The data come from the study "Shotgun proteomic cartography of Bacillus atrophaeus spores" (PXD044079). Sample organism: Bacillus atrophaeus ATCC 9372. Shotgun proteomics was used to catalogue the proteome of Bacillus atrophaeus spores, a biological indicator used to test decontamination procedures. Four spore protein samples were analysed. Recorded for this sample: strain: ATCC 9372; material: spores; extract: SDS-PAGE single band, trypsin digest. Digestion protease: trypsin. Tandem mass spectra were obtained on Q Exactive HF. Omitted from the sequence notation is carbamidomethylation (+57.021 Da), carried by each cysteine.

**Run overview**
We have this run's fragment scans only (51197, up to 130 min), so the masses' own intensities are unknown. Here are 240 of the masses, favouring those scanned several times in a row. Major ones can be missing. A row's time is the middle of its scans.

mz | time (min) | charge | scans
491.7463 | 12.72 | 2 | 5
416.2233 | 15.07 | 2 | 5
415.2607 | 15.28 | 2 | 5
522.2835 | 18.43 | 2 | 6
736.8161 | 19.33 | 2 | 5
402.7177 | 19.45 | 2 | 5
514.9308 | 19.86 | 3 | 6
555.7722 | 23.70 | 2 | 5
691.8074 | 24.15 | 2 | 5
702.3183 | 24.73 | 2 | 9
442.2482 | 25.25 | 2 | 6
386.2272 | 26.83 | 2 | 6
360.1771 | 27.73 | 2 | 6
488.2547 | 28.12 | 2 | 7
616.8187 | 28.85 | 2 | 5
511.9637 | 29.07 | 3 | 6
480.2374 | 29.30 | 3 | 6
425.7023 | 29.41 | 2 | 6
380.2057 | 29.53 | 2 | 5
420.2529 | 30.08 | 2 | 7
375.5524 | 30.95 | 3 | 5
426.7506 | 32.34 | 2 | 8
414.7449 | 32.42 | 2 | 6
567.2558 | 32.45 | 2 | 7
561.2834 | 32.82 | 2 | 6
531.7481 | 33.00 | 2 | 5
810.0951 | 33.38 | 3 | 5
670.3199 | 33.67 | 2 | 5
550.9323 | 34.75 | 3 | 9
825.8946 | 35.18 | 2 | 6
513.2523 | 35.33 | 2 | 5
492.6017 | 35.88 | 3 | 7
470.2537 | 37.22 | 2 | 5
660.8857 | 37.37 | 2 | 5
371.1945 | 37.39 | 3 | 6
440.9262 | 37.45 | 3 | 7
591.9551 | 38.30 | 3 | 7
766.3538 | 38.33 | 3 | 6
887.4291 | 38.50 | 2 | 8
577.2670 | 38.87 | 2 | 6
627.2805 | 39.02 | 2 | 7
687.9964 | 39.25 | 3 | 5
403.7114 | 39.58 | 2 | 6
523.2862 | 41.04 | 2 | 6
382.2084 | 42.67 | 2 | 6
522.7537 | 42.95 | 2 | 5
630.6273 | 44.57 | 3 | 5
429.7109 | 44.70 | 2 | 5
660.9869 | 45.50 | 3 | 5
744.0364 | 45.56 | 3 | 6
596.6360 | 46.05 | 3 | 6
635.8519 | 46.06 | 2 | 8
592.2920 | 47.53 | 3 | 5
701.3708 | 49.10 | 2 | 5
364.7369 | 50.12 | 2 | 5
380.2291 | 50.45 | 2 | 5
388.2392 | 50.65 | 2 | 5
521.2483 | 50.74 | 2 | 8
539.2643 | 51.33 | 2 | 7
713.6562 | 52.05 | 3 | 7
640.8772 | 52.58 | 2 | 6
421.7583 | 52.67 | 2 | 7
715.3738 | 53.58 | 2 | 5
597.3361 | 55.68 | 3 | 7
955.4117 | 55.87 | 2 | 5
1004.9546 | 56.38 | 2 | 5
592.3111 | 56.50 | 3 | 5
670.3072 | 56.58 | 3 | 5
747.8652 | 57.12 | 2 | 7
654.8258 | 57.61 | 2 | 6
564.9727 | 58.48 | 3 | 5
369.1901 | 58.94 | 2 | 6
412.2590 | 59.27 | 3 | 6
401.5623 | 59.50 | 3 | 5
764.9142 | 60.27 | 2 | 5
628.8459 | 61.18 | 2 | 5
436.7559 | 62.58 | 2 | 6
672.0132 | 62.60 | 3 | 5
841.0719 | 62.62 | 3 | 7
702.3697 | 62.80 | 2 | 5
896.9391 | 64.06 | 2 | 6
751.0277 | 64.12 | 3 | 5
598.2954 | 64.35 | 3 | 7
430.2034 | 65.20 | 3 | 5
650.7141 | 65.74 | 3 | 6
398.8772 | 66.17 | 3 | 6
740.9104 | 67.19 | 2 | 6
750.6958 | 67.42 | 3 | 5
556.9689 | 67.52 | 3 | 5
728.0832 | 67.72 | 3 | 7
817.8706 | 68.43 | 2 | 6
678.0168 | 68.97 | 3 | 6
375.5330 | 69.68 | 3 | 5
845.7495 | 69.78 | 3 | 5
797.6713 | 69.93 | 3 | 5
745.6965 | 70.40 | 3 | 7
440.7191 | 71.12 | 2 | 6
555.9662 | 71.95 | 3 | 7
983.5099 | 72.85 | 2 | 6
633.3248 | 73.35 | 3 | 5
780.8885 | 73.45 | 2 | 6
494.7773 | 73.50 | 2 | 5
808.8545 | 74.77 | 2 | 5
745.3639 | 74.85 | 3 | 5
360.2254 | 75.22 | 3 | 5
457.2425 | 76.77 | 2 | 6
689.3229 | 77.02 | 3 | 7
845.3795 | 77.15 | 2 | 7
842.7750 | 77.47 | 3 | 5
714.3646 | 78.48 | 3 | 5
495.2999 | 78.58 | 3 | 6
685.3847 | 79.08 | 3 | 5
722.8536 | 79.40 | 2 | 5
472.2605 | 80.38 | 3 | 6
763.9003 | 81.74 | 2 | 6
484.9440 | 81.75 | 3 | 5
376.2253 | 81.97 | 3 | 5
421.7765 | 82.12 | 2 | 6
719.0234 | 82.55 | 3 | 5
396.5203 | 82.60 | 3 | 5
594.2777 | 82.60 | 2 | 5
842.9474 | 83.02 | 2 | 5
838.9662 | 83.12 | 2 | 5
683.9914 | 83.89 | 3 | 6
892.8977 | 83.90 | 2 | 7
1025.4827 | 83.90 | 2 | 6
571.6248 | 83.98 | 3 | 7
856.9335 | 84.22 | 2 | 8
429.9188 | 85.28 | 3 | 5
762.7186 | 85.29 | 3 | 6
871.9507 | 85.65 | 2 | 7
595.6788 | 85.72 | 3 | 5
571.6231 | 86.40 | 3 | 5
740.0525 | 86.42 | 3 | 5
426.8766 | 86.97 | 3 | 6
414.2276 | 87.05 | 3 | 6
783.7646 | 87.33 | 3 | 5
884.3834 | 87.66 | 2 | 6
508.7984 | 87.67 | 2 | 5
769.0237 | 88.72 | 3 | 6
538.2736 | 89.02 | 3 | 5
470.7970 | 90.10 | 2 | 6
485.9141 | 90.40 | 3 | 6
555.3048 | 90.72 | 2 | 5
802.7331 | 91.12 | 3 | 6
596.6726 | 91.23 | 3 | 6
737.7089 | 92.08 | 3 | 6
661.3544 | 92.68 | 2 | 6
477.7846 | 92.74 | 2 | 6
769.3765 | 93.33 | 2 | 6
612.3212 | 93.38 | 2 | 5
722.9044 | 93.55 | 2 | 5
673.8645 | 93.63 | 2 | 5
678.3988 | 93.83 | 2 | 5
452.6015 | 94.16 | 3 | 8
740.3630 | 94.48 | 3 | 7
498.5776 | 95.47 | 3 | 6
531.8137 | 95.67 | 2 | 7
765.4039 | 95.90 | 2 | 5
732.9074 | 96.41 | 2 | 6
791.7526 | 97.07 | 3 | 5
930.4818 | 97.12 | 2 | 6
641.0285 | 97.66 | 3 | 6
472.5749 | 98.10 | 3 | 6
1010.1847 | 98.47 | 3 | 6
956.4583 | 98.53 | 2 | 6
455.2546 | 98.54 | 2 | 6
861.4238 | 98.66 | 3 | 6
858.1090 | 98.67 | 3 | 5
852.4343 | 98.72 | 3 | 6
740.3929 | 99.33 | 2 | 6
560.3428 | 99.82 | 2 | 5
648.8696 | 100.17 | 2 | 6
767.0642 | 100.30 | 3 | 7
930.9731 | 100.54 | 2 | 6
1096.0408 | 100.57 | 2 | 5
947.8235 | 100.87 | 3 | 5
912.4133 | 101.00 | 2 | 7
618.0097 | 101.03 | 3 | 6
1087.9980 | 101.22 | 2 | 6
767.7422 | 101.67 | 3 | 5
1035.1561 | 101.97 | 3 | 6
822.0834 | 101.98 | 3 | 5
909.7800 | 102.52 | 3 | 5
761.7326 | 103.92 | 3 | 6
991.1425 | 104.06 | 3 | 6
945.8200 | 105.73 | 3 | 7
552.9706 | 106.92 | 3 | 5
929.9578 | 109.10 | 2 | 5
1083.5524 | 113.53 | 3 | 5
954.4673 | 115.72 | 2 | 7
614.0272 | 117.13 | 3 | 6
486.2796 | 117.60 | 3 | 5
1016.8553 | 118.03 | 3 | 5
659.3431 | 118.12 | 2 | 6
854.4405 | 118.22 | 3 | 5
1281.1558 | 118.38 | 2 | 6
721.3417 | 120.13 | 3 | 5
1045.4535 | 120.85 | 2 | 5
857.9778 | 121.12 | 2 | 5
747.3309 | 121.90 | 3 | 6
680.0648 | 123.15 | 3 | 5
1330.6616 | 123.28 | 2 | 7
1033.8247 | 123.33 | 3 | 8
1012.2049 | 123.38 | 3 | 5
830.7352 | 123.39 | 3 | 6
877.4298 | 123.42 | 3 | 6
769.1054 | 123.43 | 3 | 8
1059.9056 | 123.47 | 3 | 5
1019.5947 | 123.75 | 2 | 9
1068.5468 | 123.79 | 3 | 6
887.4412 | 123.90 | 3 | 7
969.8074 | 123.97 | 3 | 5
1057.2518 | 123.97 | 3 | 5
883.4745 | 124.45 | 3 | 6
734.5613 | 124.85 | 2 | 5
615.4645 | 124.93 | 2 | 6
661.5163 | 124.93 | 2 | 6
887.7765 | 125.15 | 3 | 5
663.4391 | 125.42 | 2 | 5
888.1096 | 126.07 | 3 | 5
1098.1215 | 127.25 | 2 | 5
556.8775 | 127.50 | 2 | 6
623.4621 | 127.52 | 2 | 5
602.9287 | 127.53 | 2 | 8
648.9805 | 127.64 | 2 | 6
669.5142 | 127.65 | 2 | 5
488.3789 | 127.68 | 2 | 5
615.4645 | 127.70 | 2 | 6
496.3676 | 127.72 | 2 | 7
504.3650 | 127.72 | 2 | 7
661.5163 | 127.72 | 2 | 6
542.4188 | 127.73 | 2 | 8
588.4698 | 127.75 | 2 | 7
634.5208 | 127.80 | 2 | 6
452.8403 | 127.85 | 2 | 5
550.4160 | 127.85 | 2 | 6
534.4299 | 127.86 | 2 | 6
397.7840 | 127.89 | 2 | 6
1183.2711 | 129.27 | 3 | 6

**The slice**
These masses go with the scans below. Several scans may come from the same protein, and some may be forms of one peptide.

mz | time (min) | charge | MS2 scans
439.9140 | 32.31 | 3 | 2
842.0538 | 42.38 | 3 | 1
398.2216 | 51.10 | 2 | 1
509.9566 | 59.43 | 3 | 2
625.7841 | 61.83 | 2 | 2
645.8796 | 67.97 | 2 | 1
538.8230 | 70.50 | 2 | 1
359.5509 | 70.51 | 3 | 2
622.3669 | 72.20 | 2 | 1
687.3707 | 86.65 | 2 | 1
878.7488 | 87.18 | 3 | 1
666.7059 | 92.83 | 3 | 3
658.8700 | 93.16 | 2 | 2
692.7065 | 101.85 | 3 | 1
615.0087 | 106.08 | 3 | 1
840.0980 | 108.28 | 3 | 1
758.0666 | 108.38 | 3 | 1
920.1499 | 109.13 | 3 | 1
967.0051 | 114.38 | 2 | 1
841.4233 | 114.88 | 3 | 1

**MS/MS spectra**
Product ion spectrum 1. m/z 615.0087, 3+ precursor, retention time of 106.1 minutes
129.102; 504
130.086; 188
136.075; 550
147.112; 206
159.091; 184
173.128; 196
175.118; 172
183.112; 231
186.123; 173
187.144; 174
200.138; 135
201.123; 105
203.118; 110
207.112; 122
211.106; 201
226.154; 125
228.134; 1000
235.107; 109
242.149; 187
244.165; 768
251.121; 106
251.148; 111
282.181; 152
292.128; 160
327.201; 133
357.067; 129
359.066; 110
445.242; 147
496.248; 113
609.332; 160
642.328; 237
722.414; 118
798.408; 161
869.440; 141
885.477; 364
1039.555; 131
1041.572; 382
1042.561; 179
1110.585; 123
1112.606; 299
Best candidate: LNVYAGLAGVYIIHDPK 0.99
Protein: Spore copper-dependent laccase (Outer coat) (BATR1942_00660, A0ABN3Z8T9)
Peak identities:
129.102: y1-H2O
130.086: y1-NH3
136.075: immonium Y
147.112: y1
200.138: a2
207.112: int(YA-CO)
211.106: b2-NH3
226.154: y2-H2O
228.134: b2
235.107: int(YA)
242.149: int(AGL)
244.165: y2
251.148: int(IH)
292.128: int(YAG)
327.201: b3
496.248: y4
609.332: y5
722.414: y6
885.477: y7
1041.572: y9
1112.606: y10

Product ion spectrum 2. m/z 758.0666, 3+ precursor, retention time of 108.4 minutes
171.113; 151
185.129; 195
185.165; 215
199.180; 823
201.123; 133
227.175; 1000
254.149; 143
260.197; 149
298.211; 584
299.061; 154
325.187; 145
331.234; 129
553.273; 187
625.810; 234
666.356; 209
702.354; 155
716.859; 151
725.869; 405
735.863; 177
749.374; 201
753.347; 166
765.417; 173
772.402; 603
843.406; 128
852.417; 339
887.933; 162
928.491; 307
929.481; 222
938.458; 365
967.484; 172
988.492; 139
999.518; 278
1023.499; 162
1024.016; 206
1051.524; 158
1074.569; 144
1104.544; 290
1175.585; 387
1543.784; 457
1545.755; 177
Best candidate: ILAVTACPTGIAHTFMAADALK 0.99
Protein: PTS fructose transporter subunit IIA (BATR1942_04965, A0ABM5LVH5)
Peak identities:
171.113: int(AV)
185.129: int(LA)
199.180: a2
201.123: int(VT)
227.175: b2
260.197: y2
298.211: b3
331.234: y3
702.354: y7-NH3
772.402: y15^2
843.406: y16-H2O^2
852.417: y16^2
887.933: y17^2
938.458: y18^2
967.484: y9
1023.499: y20^2
1104.544: y10
1175.585: y11
1543.784: y15

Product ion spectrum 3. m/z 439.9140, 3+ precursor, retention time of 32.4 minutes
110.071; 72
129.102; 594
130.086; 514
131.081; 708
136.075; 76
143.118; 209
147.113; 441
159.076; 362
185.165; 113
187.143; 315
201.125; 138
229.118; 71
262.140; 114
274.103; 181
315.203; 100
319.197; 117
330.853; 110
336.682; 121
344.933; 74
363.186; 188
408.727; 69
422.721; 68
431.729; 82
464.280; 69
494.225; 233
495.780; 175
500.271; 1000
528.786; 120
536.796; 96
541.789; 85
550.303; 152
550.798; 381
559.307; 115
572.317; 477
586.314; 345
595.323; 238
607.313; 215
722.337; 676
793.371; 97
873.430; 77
Best candidate: VLDRRPFDTAK 0.90
Protein: Spore copper-dependent laccase (Outer coat) (BATR1942_00660, A0ABN3Z8T9)
Peak identities:
129.102: y1-H2O
130.086: y1-NH3
147.113: y1
185.165: a2
201.125: y2-NH3
319.197: y3
330.853: y8^3
495.780: y8^2
500.271: b8^2
541.789: b9-H2O^2
550.798: b9^2
586.314: b10^2
Another precursor seems to contribute: SADLMTDK [z=2] - b2 159.076, y2 262.140, b3 274.103, y3 363.186, y4 494.225, y5 607.313, y6 722.337, y7 793.371

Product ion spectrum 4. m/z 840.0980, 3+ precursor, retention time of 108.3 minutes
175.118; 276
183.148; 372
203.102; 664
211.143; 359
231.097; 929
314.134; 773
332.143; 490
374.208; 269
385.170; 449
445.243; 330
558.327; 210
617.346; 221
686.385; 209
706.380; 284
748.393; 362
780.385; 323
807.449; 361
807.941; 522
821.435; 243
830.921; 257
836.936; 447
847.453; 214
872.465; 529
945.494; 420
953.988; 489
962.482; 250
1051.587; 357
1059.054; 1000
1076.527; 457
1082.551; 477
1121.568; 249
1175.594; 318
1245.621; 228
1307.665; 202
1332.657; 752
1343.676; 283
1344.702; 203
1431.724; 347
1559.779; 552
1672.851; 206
Best candidate: GGLLRPIEGGTYEVNDVMIEDLK 0.90
Protein: Probable butyrate kinase (buk, A0ABN3ZCZ3)
Peak identities:
617.346: y5
748.393: y6
847.453: y7
962.482: y8
1051.587: b11
1076.527: y9
1175.594: y10
1343.676: b13

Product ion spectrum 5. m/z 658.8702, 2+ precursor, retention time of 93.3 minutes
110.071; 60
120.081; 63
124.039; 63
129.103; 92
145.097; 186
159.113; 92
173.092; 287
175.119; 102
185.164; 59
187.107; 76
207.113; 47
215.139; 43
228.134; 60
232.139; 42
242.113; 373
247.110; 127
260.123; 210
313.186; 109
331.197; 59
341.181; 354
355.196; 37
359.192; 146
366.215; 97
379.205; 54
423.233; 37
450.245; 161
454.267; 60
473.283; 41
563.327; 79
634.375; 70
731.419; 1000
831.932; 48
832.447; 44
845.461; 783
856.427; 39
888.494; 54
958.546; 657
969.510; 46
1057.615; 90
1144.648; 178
Best candidate: TASVINPAIAFGR 0.99
Protein: PTS fructose transporter subunit IIA (BATR1942_04965, A0ABM5LVH5)
Peak identities:
120.081: immonium F
145.097: a2
159.113: int(SV-CO)
173.092: b2
175.119: y1
187.107: int(SV)
228.134: int(IN)
232.139: y2
242.113: b3-H2O
260.123: b3
331.197: a4
341.181: b4-H2O
359.192: b4
366.215: y7^2
379.205: y3
423.233: y8^2
450.245: y4
454.267: b5-H2O
563.327: y5
731.419: y7
845.461: y8
958.546: y9
1057.615: y10
1144.648: y11

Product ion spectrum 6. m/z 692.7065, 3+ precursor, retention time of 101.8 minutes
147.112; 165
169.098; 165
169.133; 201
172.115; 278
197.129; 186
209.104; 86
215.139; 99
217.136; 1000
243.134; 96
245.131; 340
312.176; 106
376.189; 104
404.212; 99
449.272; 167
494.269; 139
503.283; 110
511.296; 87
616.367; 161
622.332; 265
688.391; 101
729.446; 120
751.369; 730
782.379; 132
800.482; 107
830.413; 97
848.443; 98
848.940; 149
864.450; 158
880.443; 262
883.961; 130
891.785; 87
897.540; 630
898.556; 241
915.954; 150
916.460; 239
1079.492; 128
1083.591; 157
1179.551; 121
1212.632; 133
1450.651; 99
Best candidate: HALTAQEIEDAPAIIVAADK 0.99
Protein: PTS fructose transporter subunit IIA (BATR1942_04965, A0ABM5LVH5)
Peak identities:
147.112: y1
169.098: int(AP)
197.129: int(LT-H2O)
209.104: b2
215.139: int(LT)
243.134: y5-H2O^2
376.189: b7^2
404.212: y4
449.272: y9^2
494.269: b5
503.283: y5
616.367: y6
622.332: b6
729.446: y7
751.369: b7
800.482: y8
864.450: b8
897.540: y9
1083.591: y11
1179.551: b11
1212.632: y12

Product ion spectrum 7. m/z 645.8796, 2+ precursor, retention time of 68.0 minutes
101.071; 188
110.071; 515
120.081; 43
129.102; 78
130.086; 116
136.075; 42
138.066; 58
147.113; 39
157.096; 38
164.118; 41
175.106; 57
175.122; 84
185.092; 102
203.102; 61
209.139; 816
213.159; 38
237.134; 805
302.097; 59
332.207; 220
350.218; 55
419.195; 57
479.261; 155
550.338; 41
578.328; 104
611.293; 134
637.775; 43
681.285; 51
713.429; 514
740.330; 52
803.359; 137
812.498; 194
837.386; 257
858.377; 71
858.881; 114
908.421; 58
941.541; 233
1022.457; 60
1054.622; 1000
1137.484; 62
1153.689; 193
Best candidate: HVLEVPVTAGIR 0.99
Protein: PTS fructose transporter subunit IIA (BATR1942_04965, A0ABM5LVH5)
Peak identities:
110.071: immonium H
209.139: a2
213.159: int(VL)
237.134: b2
332.207: b3-H2O
350.218: b3
479.261: b4
550.338: a5
578.328: b5
713.429: y7
812.498: y8
941.541: y9
1054.622: y10
1153.689: y11
Another precursor seems to contribute: TTQPFSHDNAPESYWR [z=3] - b2 203.102, y4 611.293, y5 740.330, y6 837.386, y7 908.421

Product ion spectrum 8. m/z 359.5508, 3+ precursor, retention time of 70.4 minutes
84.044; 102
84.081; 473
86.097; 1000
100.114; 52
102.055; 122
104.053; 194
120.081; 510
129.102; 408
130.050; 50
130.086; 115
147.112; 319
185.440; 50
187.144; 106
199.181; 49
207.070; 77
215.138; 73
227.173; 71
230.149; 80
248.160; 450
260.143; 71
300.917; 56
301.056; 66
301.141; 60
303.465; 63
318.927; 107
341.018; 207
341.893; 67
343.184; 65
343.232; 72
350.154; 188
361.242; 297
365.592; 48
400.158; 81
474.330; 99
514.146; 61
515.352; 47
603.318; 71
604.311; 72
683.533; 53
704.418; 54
Best candidate: MKITELLTK 0.99
Protein: PTS fructose transporter subunit IIA (BATR1942_04965, A0ABM5LVH5)
Peak identities:
84.044: immonium E-H2O
84.081: immonium K-NH3
86.097: immonium L/I
102.055: immonium E
104.053: immonium M
129.102: y1-H2O
130.086: y1-NH3
147.112: y1
187.144: int(IT-CO)
199.181: int(LL-CO)
215.138: int(IT)
227.173: int(LL)
230.149: y2-H2O
248.160: y2
260.143: b2
343.232: y3-H2O
361.242: y3
474.330: y4
603.318: b5
704.418: y6

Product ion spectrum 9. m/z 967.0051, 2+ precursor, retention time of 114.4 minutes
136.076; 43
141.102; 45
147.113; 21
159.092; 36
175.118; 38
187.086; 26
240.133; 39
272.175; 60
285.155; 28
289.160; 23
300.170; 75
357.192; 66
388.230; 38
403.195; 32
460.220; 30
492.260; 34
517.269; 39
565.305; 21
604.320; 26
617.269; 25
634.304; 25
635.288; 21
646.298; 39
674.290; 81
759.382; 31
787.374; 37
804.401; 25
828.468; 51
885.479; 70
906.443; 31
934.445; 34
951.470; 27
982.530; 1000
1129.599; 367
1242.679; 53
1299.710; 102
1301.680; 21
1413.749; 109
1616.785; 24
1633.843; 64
Best candidate: LWGYNGLFPGPTIEVNR 0.98
Protein: Spore copper-dependent laccase (Outer coat) (BATR1942_00660, A0ABN3Z8T9)
Peak identities:
136.076: immonium Y
159.092: immonium W
175.118: y1
272.175: a2
285.155: int(NGL)
289.160: y2
300.170: b2
357.192: b3
388.230: y3
517.269: y4
565.305: y10^2
617.269: b5-NH3
634.304: b5
674.290: b6-NH3
787.374: b7-NH3
804.401: b7
828.468: y7
885.479: y8
934.445: b8-NH3
951.470: b8
982.530: y9
1129.599: y10
1242.679: y11
1299.710: y12
1413.749: y13
1616.785: y15-NH3
1633.843: y15

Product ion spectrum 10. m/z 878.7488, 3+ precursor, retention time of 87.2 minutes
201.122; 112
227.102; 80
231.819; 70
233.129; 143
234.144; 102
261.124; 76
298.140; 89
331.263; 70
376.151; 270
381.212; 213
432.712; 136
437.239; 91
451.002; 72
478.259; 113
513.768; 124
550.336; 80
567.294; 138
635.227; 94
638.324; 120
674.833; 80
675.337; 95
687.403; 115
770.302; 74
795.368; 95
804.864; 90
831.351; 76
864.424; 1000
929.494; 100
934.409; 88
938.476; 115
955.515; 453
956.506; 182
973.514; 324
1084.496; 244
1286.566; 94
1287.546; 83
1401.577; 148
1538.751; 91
Best candidate: TVVHLHGGATPYDSDGYPEAWFSK 0.99
Protein: Spore copper-dependent laccase (Outer coat) (BATR1942_00660, A0ABN3Z8T9)
Peak identities:
201.122: b2
227.102: int(PE)
233.129: int(PY-CO)
234.144: y2
261.124: int(PY)
298.140: int(PEA)
376.151: int(PYD)
381.212: y3
432.712: y7^2
478.259: b10-H2O^2
550.336: b5
567.294: y4
635.227: int(PYDSDG)
638.324: y5
674.833: b13^2
675.337: b13^2 13C
687.403: b6
795.368: b16-H2O^2
831.351: y14^2
864.424: y7
955.515: b10-H2O
973.514: b10
1084.496: y9
1286.566: y11
1401.577: y12

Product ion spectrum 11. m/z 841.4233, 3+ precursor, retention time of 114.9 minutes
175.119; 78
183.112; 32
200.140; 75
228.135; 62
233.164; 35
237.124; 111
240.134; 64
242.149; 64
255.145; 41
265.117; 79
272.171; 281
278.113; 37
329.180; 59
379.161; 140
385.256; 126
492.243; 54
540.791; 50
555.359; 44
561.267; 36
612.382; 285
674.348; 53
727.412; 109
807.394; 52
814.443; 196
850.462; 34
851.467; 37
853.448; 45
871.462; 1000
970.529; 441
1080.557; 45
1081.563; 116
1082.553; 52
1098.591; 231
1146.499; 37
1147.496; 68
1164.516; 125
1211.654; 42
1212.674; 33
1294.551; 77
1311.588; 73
Best candidate: TYNLSLDNGGEFLQVGSDGGLLPR 0.99
Protein: Spore copper-dependent laccase (Outer coat) (BATR1942_00660, A0ABN3Z8T9)
Peak identities:
175.119: y1
200.140: int(NL-CO)
228.135: int(NL)
237.124: a2
242.149: int(LQ)
255.145: y2-NH3
265.117: b2
272.171: y2
278.113: int(YN)
379.161: b3
385.256: y3
492.243: b4
540.791: y11-H2O^2
555.359: y5
561.267: b5-H2O
612.382: y6
674.348: b6-H2O
727.412: y7
807.394: b7
814.443: y8
853.448: y9-H2O
871.462: y9
970.529: y10
1081.563: y11-NH3
1098.591: y11
1146.499: b11-H2O
1147.496: b11-NH3
1164.516: b11
1294.551: b12-NH3
1311.588: b12

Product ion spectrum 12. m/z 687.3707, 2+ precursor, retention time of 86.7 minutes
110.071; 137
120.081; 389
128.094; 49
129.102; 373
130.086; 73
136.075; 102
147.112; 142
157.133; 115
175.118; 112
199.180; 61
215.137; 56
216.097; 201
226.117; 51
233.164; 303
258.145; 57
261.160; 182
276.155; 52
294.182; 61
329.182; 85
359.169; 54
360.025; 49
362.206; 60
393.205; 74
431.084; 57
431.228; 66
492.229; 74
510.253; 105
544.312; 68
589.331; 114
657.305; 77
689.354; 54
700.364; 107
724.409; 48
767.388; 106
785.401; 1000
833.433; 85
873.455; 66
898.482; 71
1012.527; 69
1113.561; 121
Best candidate: FLTNLPPVTDEK 0.99
Protein: Spore copper-dependent laccase (Outer coat) (BATR1942_00660, A0ABN3Z8T9)
Peak identities:
120.081: immonium F
129.102: y1-H2O
130.086: y1-NH3
147.112: y1
215.137: int(LT)
216.097: int(TN)
233.164: a2
258.145: y2-H2O
261.160: b2
276.155: y2
294.182: int(PPV)
329.182: int(LTN)
362.206: b3
393.205: y7^2
492.229: y4
510.253: int(PPVTD)
589.331: b5
767.388: y7-H2O
785.401: y7
898.482: y8
1012.527: y9

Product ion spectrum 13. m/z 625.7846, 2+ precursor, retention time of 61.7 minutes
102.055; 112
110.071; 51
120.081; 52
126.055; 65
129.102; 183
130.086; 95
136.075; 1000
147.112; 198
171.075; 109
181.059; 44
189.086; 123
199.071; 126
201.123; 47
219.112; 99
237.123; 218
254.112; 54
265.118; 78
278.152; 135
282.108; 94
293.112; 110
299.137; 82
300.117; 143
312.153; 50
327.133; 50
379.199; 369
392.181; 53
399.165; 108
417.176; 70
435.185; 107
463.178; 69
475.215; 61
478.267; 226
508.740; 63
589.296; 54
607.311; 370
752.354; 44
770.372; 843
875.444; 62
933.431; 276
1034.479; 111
Best candidate: ESTYYEVTMK 0.99
Protein: Spore copper-dependent laccase (Outer coat) (BATR1942_00660, A0ABN3Z8T9)
Peak identities:
102.055: a1
129.102: y1-H2O
130.086: y1-NH3
136.075: immonium Y
147.112: y1
189.086: a2
199.071: b2-H2O
201.123: int(VT)
237.123: int(TY-CO)
265.118: int(TY)
278.152: y2
293.112: int(YE)
299.137: int(YY-CO)
300.117: b3-H2O
327.133: int(YY)
379.199: y3
392.181: int(YEV)
463.178: b4-H2O
478.267: y4
508.740: y8-H2O^2
589.296: y5-H2O
607.311: y5
770.372: y6
933.431: y7
1034.479: y8

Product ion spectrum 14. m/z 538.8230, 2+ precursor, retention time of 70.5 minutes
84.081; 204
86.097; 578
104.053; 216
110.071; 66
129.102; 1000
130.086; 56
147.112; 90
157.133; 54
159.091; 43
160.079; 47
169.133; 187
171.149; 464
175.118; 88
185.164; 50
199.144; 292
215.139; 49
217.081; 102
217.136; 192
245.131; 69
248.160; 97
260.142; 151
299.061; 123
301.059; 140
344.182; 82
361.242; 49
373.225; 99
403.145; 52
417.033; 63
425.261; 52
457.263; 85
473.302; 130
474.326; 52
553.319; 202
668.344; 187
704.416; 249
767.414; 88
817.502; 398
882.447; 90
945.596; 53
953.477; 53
The same neutral mass as scan 8, in a different charge state and at about the same time. Shared peaks include that scan's b2, y1, y2, y3, y4 and y6.
Best candidate: MKITELLTK 0.99
Protein: PTS fructose transporter subunit IIA (BATR1942_04965, A0ABM5LVH5)
Peak identities:
84.081: immonium K-NH3
86.097: immonium L/I
104.053: immonium M
129.102: y1-H2O
130.086: y1-NH3
147.112: y1
248.160: y2
260.142: b2
344.182: int(ITE)
361.242: y3
373.225: b3
457.263: int(ITEL)
473.302: y8^2
474.326: y4
704.416: y6
817.502: y7
945.596: y8

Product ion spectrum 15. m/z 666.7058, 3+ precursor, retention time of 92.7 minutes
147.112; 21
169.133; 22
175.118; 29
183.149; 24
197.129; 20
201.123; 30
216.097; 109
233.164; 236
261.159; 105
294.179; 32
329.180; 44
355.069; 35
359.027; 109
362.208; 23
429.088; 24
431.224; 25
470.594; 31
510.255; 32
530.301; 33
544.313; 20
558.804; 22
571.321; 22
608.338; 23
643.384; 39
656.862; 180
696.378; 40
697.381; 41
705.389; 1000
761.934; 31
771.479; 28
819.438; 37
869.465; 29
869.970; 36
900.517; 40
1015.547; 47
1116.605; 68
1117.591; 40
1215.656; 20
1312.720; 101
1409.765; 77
Relative to scan 12, the neutral mass is about 624.37 Da heavier. Recurring here: that scan's b2 and b3. Shifted by that mass, divided by the ion's charge: scan 12's y1 to 771.479 (y6 here), y2 to 900.517 (y7 here), y4 to 1116.605 (y9 here), y7 to 1409.765 (y12 here), y7^2 to 705.389 (y12^2 here).
Best candidate: FLTNLPPVTDEKIQNLR 0.99
Protein: Spore copper-dependent laccase (Outer coat) (BATR1942_00660, A0ABN3Z8T9)
Peak identities:
169.133: int(PV-CO)
175.118: y1
197.129: int(PV)
201.123: int(VT)
216.097: int(TN)
233.164: a2
261.159: b2
294.179: int(PPV)
329.180: int(LTN)
362.208: b3
510.255: int(PPVTD)
530.301: y4
558.804: y9^2
571.321: b5-H2O
608.338: y10^2
643.384: y5
656.862: y11^2
696.378: y12-H2O^2
705.389: y12^2
761.934: y13^2
771.479: y6
869.465: y15^2
869.970: y15^2 13C
900.517: y7
1015.547: y8
1116.605: y9
1215.656: y10
1312.720: y11
1409.765: y12

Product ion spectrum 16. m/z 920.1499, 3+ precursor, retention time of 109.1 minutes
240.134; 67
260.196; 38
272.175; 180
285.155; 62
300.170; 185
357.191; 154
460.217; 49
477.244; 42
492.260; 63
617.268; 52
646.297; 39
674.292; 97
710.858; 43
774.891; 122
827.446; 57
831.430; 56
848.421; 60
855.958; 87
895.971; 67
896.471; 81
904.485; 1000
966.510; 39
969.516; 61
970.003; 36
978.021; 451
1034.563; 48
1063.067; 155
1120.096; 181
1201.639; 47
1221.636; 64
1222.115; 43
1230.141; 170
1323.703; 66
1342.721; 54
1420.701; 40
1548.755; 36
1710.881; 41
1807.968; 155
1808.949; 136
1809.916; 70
Compared with scan 9, the neutral mass is about 825.43 Da heavier. Shared peaks include scan 9's b2 and b3. Moved by the same mass, divided by the ion's charge: scan 9's y4 to 1342.721 (y11 here), y9 to 1807.968 (y16 here), y10^2 to 978.021 (y17^2 here).
Best candidate: LWGYNGLFPGPTIEVNRNENVQIK 0.90
Protein: Spore copper-dependent laccase (Outer coat) (BATR1942_00660, A0ABN3Z8T9)
Peak identities:
260.196: y2
272.175: a2
285.155: int(NGL)
300.170: b2
357.191: b3
492.260: y8-NH3^2
617.268: b5-NH3
674.292: b6-NH3
827.446: y14^2
855.958: y15^2
895.971: y16-NH3^2
896.471: y16-NH3^2 13C
904.485: y16^2
969.516: y17-NH3^2
978.021: y17^2
1034.563: y18^2
1063.067: y19^2
1120.096: y20^2
1201.639: y21^2
1221.636: y22-NH3^2
1230.141: y22^2
1342.721: y11
1807.968: y16

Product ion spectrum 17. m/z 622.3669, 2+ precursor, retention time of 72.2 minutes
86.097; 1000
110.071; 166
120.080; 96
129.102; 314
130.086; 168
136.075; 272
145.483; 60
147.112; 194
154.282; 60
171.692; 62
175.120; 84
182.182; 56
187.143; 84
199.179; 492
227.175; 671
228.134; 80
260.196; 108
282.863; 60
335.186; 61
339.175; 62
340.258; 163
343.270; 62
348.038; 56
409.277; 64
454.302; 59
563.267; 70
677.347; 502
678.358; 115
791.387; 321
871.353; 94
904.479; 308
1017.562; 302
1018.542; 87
Best candidate: ILILNPGSTSTK 0.99
Protein: Probable butyrate kinase (buk, A0ABN3ZCZ3)
Peak identities:
86.097: immonium L/I
129.102: y1-H2O
130.086: y1-NH3
147.112: y1
199.179: a2
227.175: b2
228.134: int(LN)
339.175: y7^2
340.258: b3
454.302: int(LILN)
563.267: y6-NH3
677.347: y7
791.387: y8
904.479: y9
1017.562: y10

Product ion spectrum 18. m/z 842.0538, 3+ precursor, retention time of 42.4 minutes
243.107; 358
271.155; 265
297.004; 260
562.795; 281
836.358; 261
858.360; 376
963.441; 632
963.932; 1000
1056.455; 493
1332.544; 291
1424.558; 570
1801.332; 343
Best candidate: AVNQDAPIYKGN[+0.9840]GGGSSAGSEEAESK 0.55
Protein: PTS fructose transporter subunit IIA (BATR1942_04965, A0ABM5LVH5), if the peptide is right
Peak identities:
243.107: int(NQ)
836.358: y8
858.360: y18^2
963.441: y20^2
1056.455: y22^2
1424.558: y16

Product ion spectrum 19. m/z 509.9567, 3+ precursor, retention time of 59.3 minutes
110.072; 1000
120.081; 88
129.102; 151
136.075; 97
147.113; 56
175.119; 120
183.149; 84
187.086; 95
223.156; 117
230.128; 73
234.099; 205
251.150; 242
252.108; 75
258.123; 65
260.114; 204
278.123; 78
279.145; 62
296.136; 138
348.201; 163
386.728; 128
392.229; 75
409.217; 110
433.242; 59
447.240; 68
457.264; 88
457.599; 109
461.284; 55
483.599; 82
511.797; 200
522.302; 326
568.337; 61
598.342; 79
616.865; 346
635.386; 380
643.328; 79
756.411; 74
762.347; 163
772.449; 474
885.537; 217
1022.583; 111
Best candidate: GTHPIHLHLISFR 0.99
Protein: Spore copper-dependent laccase (Outer coat) (BATR1942_00660, A0ABN3Z8T9)
Peak identities:
110.072: immonium H
120.081: immonium F
175.119: y1
223.156: int(IH-CO)
251.150: int(IH)
278.123: b3-H2O
296.136: b3
348.201: int(HPI)
386.728: y6^2
409.217: y3
447.240: b8^2
457.264: y11^3
457.599: y11^3 13C
461.284: int(PIHL)
511.797: y8^2
522.302: y4
568.337: y9^2
598.342: int(PIHLH)
616.865: y10^2
635.386: y5
643.328: b6
756.411: b7
772.449: y6
885.537: y7
1022.583: y8

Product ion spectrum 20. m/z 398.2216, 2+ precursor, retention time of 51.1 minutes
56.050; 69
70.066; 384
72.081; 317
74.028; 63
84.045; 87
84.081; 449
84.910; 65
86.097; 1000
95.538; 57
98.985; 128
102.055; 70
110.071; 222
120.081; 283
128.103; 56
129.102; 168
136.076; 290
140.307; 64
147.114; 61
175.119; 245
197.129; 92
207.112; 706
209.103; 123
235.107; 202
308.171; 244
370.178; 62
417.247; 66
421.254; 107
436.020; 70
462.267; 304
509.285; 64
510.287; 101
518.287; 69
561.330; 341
Best candidate: SFVSSIR 0.85
Protein: Probable butyrate kinase (buk, A0ABN3ZCZ3)
Peak identities:
72.081: immonium V
86.097: immonium L/I
120.081: immonium F
175.119: y1
207.112: a2
235.107: b2
462.267: y4
561.330: y5

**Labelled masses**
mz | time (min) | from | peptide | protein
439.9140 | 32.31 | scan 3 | VLDRRPFDTAK | Spore copper-dependent laccase (Outer coat) (A0ABN3Z8T9)
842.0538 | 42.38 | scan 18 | AVNQDAPIYKGN[+0.9840]GGGSSAGSEEAESK (uncertain) | PTS fructose transporter subunit IIA (A0ABM5LVH5), if the peptide is right
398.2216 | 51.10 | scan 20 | SFVSSIR | buk
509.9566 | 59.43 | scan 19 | GTHPIHLHLISFR | Spore copper-dependent laccase (Outer coat) (A0ABN3Z8T9)
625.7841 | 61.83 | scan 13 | ESTYYEVTMK | Spore copper-dependent laccase (Outer coat) (A0ABN3Z8T9)
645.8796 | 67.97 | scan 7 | HVLEVPVTAGIR | PTS fructose transporter subunit IIA (A0ABM5LVH5)
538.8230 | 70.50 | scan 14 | MKITELLTK | PTS fructose transporter subunit IIA (A0ABM5LVH5)
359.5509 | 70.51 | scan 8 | MKITELLTK | PTS fructose transporter subunit IIA (A0ABM5LVH5)
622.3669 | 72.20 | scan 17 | ILILNPGSTSTK | buk
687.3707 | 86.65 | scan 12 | FLTNLPPVTDEK | Spore copper-dependent laccase (Outer coat) (A0ABN3Z8T9)
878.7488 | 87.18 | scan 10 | TVVHLHGGATPYDSDGYPEAWFSK | Spore copper-dependent laccase (Outer coat) (A0ABN3Z8T9)
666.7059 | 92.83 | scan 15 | FLTNLPPVTDEKIQNLR | Spore copper-dependent laccase (Outer coat) (A0ABN3Z8T9)
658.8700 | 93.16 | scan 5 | TASVINPAIAFGR | PTS fructose transporter subunit IIA (A0ABM5LVH5)
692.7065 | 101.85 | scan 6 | HALTAQEIEDAPAIIVAADK | PTS fructose transporter subunit IIA (A0ABM5LVH5)
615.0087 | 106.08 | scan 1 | LNVYAGLAGVYIIHDPK | Spore copper-dependent laccase (Outer coat) (A0ABN3Z8T9)
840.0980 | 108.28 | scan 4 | GGLLRPIEGGTYEVNDVMIEDLK | buk
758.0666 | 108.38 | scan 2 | ILAVTACPTGIAHTFMAADALK | PTS fructose transporter subunit IIA (A0ABM5LVH5)
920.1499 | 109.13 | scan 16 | LWGYNGLFPGPTIEVNRNENVQIK | Spore copper-dependent laccase (Outer coat) (A0ABN3Z8T9)
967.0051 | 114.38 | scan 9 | LWGYNGLFPGPTIEVNR | Spore copper-dependent laccase (Outer coat) (A0ABN3Z8T9)
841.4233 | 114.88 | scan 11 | TYNLSLDNGGEFLQVGSDGGLLPR | Spore copper-dependent laccase (Outer coat) (A0ABN3Z8T9)

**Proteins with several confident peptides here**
- Scans 1, 3, 9, 10, 11, 12, 13, 15, 16 and 19: 10 peptides of Spore copper-dependent laccase (Outer coat) (BATR1942_00660, A0ABN3Z8T9). These scans cover residues 24-33, 48-71, 102-125, 162-178, 262-285, 354-370 and 417-440 of its 513 residues.
- Scans 2, 5, 6, 7, 8 and 14: 5 peptides of PTS fructose transporter subunit IIA (BATR1942_04965, A0ABM5LVH5). These scans cover residues 1-9, 70-82, 171-192, 214-233 and 244-255 of its 633 residues. Scan 18 may belong here too.
- Scans 4, 17 and 20: 3 peptides of Probable butyrate kinase (buk, A0ABN3ZCZ3). These scans cover residues 8-19, 79-101 and 314-320 of its 361 residues.